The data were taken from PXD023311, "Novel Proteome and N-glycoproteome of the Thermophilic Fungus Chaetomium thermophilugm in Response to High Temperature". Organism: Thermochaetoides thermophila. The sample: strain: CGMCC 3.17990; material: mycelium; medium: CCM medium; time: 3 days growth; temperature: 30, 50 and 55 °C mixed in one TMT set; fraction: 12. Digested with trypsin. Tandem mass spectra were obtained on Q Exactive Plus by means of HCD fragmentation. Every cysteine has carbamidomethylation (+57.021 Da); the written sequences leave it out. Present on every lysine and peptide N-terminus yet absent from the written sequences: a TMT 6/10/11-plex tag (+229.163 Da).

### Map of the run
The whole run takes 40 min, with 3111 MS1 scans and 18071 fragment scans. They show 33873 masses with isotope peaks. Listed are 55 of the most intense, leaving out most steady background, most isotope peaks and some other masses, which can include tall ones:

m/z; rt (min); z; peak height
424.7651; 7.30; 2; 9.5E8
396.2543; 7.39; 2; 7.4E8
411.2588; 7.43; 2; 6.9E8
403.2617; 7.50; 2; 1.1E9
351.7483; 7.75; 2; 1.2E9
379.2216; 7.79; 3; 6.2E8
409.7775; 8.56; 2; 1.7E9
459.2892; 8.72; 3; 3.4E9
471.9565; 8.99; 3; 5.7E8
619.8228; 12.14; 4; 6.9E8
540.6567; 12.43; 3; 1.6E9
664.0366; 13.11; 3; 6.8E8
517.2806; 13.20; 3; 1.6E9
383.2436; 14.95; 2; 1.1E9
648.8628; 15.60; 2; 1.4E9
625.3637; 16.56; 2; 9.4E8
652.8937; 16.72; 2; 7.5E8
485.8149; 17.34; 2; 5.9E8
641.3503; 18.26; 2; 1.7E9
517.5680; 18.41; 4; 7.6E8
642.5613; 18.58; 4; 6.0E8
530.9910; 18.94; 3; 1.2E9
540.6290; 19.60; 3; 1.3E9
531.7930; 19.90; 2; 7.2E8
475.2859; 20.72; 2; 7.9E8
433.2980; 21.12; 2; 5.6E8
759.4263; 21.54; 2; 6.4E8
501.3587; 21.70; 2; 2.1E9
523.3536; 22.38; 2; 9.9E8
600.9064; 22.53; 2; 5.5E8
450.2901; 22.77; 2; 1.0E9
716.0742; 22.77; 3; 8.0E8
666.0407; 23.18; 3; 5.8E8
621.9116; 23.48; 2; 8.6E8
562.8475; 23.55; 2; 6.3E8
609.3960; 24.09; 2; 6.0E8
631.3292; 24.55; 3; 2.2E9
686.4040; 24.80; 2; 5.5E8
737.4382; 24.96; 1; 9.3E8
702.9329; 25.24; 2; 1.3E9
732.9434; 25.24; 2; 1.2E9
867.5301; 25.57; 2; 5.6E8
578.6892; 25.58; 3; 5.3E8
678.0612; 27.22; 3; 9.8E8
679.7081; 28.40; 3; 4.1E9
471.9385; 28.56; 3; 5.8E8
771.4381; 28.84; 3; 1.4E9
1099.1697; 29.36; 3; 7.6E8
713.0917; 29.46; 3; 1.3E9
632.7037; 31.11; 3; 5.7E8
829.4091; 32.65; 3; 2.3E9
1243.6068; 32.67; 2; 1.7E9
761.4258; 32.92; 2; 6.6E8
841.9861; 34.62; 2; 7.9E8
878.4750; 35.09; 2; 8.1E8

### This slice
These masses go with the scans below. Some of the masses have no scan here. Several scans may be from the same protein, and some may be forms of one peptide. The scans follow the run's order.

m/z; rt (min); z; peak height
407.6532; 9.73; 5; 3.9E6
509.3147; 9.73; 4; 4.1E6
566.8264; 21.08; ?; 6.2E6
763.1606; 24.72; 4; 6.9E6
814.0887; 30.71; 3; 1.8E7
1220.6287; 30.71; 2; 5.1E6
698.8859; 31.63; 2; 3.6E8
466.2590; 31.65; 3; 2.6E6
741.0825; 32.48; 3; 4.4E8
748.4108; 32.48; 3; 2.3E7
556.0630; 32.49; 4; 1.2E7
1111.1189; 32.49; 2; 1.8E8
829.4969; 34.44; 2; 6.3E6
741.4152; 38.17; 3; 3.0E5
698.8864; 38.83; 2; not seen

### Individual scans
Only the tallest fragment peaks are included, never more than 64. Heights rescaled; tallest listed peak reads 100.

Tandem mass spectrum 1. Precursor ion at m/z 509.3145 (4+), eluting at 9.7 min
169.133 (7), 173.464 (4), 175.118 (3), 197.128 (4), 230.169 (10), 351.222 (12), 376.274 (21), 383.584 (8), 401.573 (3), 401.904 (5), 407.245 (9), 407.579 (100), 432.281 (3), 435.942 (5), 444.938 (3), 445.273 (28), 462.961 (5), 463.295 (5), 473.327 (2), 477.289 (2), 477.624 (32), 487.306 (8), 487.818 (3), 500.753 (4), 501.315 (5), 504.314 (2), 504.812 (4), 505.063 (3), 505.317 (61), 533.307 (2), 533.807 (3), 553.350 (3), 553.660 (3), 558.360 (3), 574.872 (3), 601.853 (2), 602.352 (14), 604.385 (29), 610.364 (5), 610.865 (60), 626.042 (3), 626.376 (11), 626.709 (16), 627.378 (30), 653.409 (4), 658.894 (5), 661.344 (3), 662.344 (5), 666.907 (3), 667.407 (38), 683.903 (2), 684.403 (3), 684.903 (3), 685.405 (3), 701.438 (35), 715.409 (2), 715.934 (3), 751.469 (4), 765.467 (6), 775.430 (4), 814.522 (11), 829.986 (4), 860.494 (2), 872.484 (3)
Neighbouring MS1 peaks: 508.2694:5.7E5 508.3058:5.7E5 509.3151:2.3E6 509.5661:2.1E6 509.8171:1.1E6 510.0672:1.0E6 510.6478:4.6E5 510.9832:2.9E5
Suggested sequence: KHRPQDLPVEK (firm, 99%)
Protein: chitinase (CTHT_0018850, G0S2X6, Chaetomium thermophilum)
Fragment matches: 407.579 is b6^3, 505.317 is y2, 610.865 is b6^2, 667.407 is b7^2, 701.438 is y4, 477.624 is b8^3, 604.385 is y3, 445.273 is b7^3, 376.274 is y1, 602.352 is b6-NH3^2, 351.222 is y4^2, 814.522 is y5, 230.169 is intact tag, 487.306 is y2-H2O, 169.133 is int. PV-CO, 765.467 is b9^2, 658.894 is b7-NH3^2, 829.986 is b10^2, 197.128 is int. PV, 504.812 is precursor-H2O^4, 505.063 is precursor-NH3^4, 432.281 is b3-NH3^2, 553.660 is b10^3, 715.934 is b8^2, 553.350 is b5^2, 715.409 is y10-H2O^2

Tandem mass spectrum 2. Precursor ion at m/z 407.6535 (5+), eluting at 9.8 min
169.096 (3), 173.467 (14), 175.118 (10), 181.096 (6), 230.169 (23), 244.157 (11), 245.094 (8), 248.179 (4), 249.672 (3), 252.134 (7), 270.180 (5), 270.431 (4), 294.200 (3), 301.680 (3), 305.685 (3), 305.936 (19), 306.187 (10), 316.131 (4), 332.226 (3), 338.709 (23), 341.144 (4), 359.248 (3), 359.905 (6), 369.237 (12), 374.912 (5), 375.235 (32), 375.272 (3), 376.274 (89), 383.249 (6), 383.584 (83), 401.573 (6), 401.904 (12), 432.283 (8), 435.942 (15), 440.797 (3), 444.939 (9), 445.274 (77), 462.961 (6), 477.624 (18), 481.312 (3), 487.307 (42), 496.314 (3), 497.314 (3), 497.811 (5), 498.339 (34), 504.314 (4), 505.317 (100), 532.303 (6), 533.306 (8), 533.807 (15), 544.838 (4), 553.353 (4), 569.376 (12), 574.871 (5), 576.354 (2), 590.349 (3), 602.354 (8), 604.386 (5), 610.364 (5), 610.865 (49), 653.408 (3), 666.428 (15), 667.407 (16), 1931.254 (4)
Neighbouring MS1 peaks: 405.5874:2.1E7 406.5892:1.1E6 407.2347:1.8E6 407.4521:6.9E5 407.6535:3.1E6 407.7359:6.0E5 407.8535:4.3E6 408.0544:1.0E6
The same neutral mass as scan 1, in a different charge state and at about the same time. Shared peaks include scan 1's b5^2, b6^2, b7^2, b7^3, b8^3, y1, y2 and y3.
Suggested sequence: KHRPQDLPVEK (firm, 99%)
Protein: chitinase (CTHT_0018850, G0S2X6, Chaetomium thermophilum)
Fragment matches: 505.317 is y2, 376.274 is y1, 445.274 is b7^3, 610.865 is b6^2, 487.307 is y2-H2O, 230.169 is intact tag, 477.624 is b8^3, 667.407 is b7^2, 369.237 is b5^3, 244.157 is y2-H2O^2, 432.283 is b3-NH3^2, 602.354 is b6-NH3^2, 604.386 is y3, 544.838 is b5-NH3^2, 341.144 is int. PQD, 553.353 is b5^2, 440.797 is b3^2, 294.200 is b3^3, 359.248 is y1-NH3

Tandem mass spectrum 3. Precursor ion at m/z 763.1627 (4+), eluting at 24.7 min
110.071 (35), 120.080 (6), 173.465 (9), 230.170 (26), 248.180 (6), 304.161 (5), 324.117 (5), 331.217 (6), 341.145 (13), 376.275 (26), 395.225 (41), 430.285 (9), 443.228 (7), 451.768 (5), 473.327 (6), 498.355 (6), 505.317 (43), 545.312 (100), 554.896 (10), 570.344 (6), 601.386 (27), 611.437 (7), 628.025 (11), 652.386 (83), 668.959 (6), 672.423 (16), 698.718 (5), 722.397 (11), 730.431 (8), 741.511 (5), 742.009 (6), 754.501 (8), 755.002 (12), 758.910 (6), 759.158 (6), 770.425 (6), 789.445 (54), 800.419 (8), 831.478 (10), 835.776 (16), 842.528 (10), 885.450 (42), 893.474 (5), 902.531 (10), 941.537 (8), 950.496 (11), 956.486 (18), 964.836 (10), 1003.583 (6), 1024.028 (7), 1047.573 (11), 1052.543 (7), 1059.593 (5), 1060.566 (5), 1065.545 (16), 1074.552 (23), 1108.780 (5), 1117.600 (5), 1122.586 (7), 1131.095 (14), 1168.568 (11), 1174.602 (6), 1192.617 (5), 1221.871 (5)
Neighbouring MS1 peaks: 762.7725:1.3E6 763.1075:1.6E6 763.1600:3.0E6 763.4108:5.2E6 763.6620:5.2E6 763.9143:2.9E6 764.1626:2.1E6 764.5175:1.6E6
Suggested sequence: TVDPQDAPDKPYNFTIHFEK (firm, 99%)
Protein: Argininosuccinate synthase (CTHT_0016030, G0S254, Chaetomium thermophilum)
Fragment matches: 545.312 is b3, 652.386 is y3, 789.445 is y4, 505.317 is y2, 885.450 is b6, 395.225 is y4^2, 110.071 is immonium H, 230.170 is intact tag, 376.275 is y1, 1074.552 is b15^2, 956.486 is b7, 1065.545 is b15-H2O^2, 835.776 is y17^3, 1131.095 is b16^2, 341.145 is int. DPQ, 628.025 is y11^3, 1168.568 is b9, 1047.573 is y13^2, 722.397 is y14^3, 950.496 is b13^2, 902.531 is y5, 430.285 is b2, 941.537 is y11^2, 1024.028 is b14^2, 1122.586 is b16-NH3^2, 120.080 is immonium F, 570.344 is int. PDK, 759.158 is precursor-NH3^4+i, 331.217 is b1, 758.910 is precursor-NH3^4, 770.425 is b5, 1003.583 is y6, 698.718 is y13^3, 893.474 is b12^2, 451.768 is y5^2

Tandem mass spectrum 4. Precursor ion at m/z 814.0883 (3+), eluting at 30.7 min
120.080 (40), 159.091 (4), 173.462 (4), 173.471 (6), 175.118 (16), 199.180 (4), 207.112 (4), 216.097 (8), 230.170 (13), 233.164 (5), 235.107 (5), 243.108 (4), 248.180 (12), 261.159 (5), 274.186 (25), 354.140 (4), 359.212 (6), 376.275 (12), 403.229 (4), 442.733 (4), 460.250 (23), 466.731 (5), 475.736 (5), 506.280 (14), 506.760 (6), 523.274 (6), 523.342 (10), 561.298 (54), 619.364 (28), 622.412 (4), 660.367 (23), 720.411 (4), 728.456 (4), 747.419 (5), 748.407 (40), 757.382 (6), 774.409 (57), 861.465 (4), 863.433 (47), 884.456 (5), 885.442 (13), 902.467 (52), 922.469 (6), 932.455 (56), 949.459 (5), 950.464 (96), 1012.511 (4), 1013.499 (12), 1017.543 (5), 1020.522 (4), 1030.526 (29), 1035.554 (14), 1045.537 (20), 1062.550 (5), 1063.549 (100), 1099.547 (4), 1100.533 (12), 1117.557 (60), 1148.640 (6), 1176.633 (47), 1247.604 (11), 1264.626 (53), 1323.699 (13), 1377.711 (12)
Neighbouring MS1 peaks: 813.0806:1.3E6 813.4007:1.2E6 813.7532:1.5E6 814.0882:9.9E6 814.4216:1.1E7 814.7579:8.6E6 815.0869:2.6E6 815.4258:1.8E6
Suggested sequence: EFLEN[+0.9840]SIIFSQQNVTGEVR (firm, 99%)
Protein: Argininosuccinate synthase (CTHT_0016030, G0S254, Chaetomium thermophilum)
Fragment matches: 1063.549 is b7, 950.464 is b6, 1117.557 is y10, 774.409 is y7, 932.455 is b6-H2O, 561.298 is y5, 1264.626 is y11, 902.467 is y8, 863.433 is b5, 1176.633 is b8, 748.407 is b4, 120.080 is immonium F, 1030.526 is y9, 619.364 is b3, 274.186 is y2, 460.250 is y4, 660.367 is y6, 1045.537 is b7-H2O, 175.118 is y1, 1035.554 is a7, 506.280 is b2, 885.442 is y8-NH3, 230.170 is intact tag, 1323.699 is b9, 1100.533 is y10-NH3, 1377.711 is y12, 1013.499 is y9-NH3, 1247.604 is y11-NH3, 216.097 is int. SQ, 922.469 is a6, 506.760 is y9-H2O^2, 1148.640 is a8, 757.382 is y7-NH3, 359.212 is b1, 233.164 is int. FL-CO, 235.107 is int. FS, 884.456 is y8-H2O, 261.159 is int. FL, 207.112 is int. FS-CO, 442.733 is y8-H2O^2, 243.108 is int. QN, 1099.547 is y10-H2O, 1012.511 is y9-H2O, 403.229 is y3, 720.411 is a4

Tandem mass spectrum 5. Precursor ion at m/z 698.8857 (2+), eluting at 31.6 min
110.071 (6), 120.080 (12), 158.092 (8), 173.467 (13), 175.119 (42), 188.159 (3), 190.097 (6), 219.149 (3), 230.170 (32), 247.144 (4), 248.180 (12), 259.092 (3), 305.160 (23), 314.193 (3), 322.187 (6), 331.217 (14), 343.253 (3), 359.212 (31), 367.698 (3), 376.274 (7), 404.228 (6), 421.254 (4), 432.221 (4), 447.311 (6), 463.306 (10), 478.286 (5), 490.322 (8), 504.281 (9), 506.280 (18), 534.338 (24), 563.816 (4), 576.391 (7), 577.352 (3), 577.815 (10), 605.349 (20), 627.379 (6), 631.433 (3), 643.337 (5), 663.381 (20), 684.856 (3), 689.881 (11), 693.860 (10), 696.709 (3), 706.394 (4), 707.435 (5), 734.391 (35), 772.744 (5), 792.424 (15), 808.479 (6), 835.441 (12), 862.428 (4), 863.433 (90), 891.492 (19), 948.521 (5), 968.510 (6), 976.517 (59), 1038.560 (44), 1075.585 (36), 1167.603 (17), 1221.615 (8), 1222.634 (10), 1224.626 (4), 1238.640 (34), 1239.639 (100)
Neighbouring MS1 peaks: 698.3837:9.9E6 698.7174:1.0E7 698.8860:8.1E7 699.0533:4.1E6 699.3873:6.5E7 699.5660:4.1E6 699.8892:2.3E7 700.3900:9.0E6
Suggested sequence: EFVEEIVFR (firm, 99%)
Protein: Argininosuccinate synthase (CTHT_0016030, G0S254, Chaetomium thermophilum)
Fragment matches: 863.433 is b5, 976.517 is b6, 1038.560 is y8, 175.119 is y1, 1075.585 is b7, 734.391 is b4, 230.170 is intact tag, 359.212 is b1, 534.338 is y4, 305.160 is y2-NH3, 663.381 is y5, 605.349 is b3, 891.492 is y7, 506.280 is b2, 792.424 is y6, 331.217 is a1, 120.080 is immonium F, 835.441 is a5, 689.881 is precursor-H2O^2, 158.092 is y1-NH3, 322.187 is y2, 404.228 is y3-NH3, 948.521 is a6, 478.286 is a2, 247.144 is int. FV, 706.394 is a4, 421.254 is y3, 219.149 is int. FV-CO, 259.092 is int. EE, 577.352 is a3

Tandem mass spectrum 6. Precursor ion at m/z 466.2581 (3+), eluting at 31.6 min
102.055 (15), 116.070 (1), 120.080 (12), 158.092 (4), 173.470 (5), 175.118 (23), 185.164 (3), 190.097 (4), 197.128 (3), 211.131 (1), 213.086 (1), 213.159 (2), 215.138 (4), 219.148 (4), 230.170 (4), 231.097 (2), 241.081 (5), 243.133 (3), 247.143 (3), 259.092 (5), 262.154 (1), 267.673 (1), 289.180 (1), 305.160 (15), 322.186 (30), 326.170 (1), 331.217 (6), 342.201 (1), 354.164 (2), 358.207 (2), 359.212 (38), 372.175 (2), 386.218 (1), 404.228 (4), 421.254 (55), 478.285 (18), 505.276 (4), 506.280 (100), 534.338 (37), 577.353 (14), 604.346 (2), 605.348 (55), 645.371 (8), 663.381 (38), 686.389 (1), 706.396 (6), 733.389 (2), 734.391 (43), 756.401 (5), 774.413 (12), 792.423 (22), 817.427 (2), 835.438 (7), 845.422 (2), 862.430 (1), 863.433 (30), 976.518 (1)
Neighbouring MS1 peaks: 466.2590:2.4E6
The same neutral mass as scan 5, at another charge and at about the same time. The peaks in common include that scan's b5, b6, y1, y2, y3, y4, y5 and y6.
Suggested sequence: EFVEEIVFR (firm, 99%)
Protein: Argininosuccinate synthase (CTHT_0016030, G0S254, Chaetomium thermophilum)
Fragment matches: 506.280 is b2, 605.348 is b3, 421.254 is y3, 734.391 is b4, 359.212 is b1, 663.381 is y5, 534.338 is y4, 322.186 is y2, 863.433 is b5, 175.118 is y1, 792.423 is y6, 478.285 is a2, 102.055 is immonium E, 305.160 is y2-NH3, 577.353 is a3, 120.080 is immonium F, 774.413 is y6-H2O, 645.371 is y5-H2O, 835.438 is a5, 706.396 is a4, 331.217 is a1, 241.081 is int. EE-H2O, 259.092 is int. EE, 230.170 is intact tag, 219.148 is int. FV-CO, 404.228 is y3-NH3, 158.092 is y1-NH3, 215.138 is int. EI-CO, 185.164 is int. IV-CO, 247.143 is int. FV, 243.133 is int. EI, 354.164 is int. EEI-H2O, 213.159 is int. IV, 372.175 is int. EEI, 231.097 is int. EE-CO, 845.422 is b5-H2O, 976.518 is b6, 211.131 is y3^2, 342.201 is int. EIV, 267.673 is y4^2

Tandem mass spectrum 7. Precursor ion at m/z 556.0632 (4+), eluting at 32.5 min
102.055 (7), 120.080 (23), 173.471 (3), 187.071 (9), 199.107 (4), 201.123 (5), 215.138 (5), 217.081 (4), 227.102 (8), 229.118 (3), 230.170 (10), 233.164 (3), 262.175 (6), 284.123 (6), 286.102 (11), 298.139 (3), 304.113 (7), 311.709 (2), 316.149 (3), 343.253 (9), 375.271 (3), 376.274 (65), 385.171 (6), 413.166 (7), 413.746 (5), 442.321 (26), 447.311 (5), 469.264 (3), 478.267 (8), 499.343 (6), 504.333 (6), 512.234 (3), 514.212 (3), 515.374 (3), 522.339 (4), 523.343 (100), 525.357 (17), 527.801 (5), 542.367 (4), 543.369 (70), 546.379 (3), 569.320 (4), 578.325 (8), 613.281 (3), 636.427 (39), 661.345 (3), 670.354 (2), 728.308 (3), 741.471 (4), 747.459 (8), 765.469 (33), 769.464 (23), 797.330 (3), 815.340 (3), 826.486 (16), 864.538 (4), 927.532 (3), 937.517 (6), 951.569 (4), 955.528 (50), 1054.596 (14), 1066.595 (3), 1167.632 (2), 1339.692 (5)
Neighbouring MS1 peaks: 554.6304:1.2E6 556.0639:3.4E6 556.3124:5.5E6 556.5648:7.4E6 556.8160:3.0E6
Suggested sequence: LVTPEGEVTDSVELFK (firm, 99%)
Protein: Argininosuccinate synthase (CTHT_0016030, G0S254, Chaetomium thermophilum)
Fragment matches: 523.343 is y2, 543.369 is b3, 376.274 is y1, 955.528 is b7, 636.427 is y3, 765.469 is y4, 442.321 is b2, 769.464 is b5, 120.080 is immonium F, 525.357 is b3-H2O, 826.486 is b6, 1054.596 is b8, 286.102 is int. TDS-H2O, 230.170 is intact tag, 187.071 is int. EG, 343.253 is b1, 747.459 is y4-H2O, 227.102 is int. PE, 102.055 is immonium E, 304.113 is int. TDS, 413.166 is int. PEGE, 385.171 is int. TPEG, 284.123 is int. PEG, 262.175 is y2^2, 937.517 is b7-H2O, 1339.692 is b11-H2O, 201.123 is int. VT, 217.081 is int. TD, 951.569 is y6, 199.107 is int. TP, 864.538 is y5, 741.471 is a5, 316.149 is int. VTD, 927.532 is a7, 298.139 is int. VTD-H2O, 512.234 is int. PEGEV, 229.118 is int. EV, 613.281 is int. PEGEVT, 1066.595 is y7, 515.374 is a3, 1167.632 is y8

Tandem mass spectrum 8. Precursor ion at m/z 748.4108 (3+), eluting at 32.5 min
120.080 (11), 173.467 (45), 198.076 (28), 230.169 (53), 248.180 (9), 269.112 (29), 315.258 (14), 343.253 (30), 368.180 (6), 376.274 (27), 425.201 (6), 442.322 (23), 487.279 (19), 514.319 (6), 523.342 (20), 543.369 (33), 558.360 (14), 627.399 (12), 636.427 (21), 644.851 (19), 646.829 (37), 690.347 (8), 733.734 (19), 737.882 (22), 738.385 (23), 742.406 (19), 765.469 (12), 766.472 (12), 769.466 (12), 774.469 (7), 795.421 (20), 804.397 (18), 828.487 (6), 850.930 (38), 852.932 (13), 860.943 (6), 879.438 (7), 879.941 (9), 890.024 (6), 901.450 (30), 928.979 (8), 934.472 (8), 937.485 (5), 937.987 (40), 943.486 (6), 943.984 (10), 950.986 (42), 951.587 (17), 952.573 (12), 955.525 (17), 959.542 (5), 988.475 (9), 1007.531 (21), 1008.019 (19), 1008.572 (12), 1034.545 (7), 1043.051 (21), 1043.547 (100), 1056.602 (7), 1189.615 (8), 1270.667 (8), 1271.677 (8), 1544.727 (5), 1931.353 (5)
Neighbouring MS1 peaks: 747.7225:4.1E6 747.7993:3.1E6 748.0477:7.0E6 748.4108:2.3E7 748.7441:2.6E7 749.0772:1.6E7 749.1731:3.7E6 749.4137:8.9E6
Suggested sequence: none found

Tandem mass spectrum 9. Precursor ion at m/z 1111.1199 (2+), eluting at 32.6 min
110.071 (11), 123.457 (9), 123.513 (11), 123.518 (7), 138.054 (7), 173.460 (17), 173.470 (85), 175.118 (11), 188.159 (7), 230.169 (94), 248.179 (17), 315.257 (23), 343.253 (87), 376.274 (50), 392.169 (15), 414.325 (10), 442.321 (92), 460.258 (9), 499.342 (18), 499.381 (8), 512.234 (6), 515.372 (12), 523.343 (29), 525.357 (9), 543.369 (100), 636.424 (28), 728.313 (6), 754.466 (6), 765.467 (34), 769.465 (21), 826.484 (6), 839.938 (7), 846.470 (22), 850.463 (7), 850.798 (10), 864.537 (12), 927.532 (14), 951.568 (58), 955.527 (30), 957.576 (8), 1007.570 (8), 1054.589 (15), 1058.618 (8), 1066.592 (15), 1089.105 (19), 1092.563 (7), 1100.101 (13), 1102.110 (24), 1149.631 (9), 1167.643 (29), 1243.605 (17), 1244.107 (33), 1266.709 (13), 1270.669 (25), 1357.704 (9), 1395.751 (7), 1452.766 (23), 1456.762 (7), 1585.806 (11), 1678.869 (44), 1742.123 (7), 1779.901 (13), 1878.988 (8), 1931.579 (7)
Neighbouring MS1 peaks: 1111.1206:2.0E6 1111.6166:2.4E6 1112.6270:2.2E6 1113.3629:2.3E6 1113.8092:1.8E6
The same neutral mass as scan 7, in a different charge state and at about the same time. The peaks in common include scan 7's y1, y2, y3, y4, y5, y6, y7 and y8.
Suggested sequence: LVTPEGEVTDSVELFK (firm, 99%)
Protein: Argininosuccinate synthase (CTHT_0016030, G0S254, Chaetomium thermophilum)
Fragment matches: 543.369 is b3, 230.169 is intact tag, 442.321 is b2, 343.253 is b1, 951.568 is y6, 376.274 is y1, 1678.869 is y13, 765.467 is y4, 955.527 is b7, 1167.643 is y8, 523.343 is y2, 636.424 is y3, 1270.669 is b10, 1102.110 is precursor-H2O^2, 315.257 is a1, 1452.766 is y11, 769.465 is b5, 1066.592 is y7, 1054.589 is b8, 927.532 is a7, 1779.901 is y14, 1266.709 is y9, 864.537 is y5, 515.372 is a3, 1585.806 is b13, 414.325 is a2, 1357.704 is b11, 1149.631 is y8-H2O, 525.357 is b3-H2O, 1878.988 is y15, 1456.762 is b12, 839.938 is y13^2, 1395.751 is y10, 512.234 is int. PEGEV, 826.484 is b6

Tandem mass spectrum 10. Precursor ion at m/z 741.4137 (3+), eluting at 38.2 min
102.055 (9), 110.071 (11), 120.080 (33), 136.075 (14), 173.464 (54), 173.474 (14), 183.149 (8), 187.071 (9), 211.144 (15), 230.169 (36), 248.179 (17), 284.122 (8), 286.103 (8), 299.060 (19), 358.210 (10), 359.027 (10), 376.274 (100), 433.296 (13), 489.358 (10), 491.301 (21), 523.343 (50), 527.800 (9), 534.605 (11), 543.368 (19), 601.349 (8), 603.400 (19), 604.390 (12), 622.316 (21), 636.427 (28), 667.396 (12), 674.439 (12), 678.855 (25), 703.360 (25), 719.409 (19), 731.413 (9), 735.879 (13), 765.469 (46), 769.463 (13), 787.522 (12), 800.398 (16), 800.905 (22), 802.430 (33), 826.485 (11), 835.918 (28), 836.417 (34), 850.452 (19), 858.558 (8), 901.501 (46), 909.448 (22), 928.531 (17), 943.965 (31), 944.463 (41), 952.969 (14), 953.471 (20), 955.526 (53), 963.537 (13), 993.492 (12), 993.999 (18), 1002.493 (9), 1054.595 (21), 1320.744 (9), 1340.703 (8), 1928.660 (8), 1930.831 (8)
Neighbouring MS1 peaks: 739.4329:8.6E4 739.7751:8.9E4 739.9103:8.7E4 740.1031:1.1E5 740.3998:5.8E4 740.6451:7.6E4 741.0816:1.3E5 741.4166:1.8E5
Suggested sequence: LVTPEGEVTDSVELFK picked at isotope +1 (firm, 99%)
Protein: Argininosuccinate synthase (CTHT_0016030, G0S254, Chaetomium thermophilum)
Fragment matches: 376.274 is y1, 955.526 is b7, 523.343 is y2, 765.469 is y4, 230.169 is intact tag, 120.080 is immonium F, 636.427 is y3, 1054.595 is b8, 543.368 is b3, 769.463 is b5, 826.485 is b6, 102.055 is immonium E, 284.122 is int. PEG

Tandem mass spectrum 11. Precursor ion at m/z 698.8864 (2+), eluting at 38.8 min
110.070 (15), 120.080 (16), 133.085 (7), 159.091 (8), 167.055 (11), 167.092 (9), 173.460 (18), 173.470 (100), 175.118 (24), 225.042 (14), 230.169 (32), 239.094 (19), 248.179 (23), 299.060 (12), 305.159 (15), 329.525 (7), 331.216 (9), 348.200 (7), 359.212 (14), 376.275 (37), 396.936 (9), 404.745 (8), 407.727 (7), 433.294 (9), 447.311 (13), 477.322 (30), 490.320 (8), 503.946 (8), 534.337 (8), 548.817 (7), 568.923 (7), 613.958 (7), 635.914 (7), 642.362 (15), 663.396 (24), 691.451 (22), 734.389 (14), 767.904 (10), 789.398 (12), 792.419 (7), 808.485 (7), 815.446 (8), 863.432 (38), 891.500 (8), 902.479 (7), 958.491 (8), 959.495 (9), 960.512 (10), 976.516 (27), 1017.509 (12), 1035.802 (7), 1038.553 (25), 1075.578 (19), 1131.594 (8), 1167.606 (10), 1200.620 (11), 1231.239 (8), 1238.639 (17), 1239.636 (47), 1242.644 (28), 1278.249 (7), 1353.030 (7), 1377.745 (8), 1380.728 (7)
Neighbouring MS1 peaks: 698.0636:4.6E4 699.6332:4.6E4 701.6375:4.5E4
Same precursor as scan 5, but 7 min later. Shared peaks include that scan's b5, b6, b7, y1, y4, y6, y7 and y8.
Suggested sequence: EFVEEIVFR (firm, 99%)
Protein: Argininosuccinate synthase (CTHT_0016030, G0S254, Chaetomium thermophilum)
Fragment matches: 863.432 is b5, 230.169 is intact tag, 976.516 is b6, 1038.553 is y8, 175.118 is y1, 1075.578 is b7, 120.080 is immonium F, 305.159 is y2-NH3, 734.389 is b4, 359.212 is b1, 331.216 is a1, 534.337 is y4, 891.500 is y7, 792.419 is y6

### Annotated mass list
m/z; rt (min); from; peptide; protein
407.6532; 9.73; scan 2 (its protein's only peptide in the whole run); KHRPQDLPVEK; chitinase (G0S2X6) (rests on one peptide)
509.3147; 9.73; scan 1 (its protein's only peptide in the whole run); KHRPQDLPVEK; chitinase (G0S2X6) (rests on one peptide)
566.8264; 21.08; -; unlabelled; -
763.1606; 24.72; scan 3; TVDPQDAPDKPYNFTIHFEK; Argininosuccinate synthase (G0S254)
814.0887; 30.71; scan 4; EFLEN[+0.9840]SIIFSQQNVTGEVR; Argininosuccinate synthase (G0S254)
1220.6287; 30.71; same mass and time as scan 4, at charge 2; EFLEN[+0.9840]SIIFSQQNVTGEVR; Argininosuccinate synthase (G0S254)
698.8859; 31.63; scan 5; EFVEEIVFR; Argininosuccinate synthase (G0S254)
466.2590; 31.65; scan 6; EFVEEIVFR; Argininosuccinate synthase (G0S254)
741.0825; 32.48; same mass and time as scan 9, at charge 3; LVTPEGEVTDSVELFK; Argininosuccinate synthase (G0S254)
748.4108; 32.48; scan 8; unlabelled; -
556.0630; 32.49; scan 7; LVTPEGEVTDSVELFK; Argininosuccinate synthase (G0S254)
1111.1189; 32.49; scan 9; LVTPEGEVTDSVELFK; Argininosuccinate synthase (G0S254)
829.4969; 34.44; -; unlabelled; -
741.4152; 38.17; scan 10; LVTPEGEVTDSVELFK picked at isotope +1; Argininosuccinate synthase (G0S254)
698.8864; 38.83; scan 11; EFVEEIVFR; Argininosuccinate synthase (G0S254)

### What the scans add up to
- Scans 3, 4, 5, 6, 7, 9, 10 and 11: 4 peptides of Argininosuccinate synthase (CTHT_0016030, G0S254, Chaetomium thermophilum). These scans cover residues 92-100, 235-254, 260-275 and 356-374 of its 981 residues.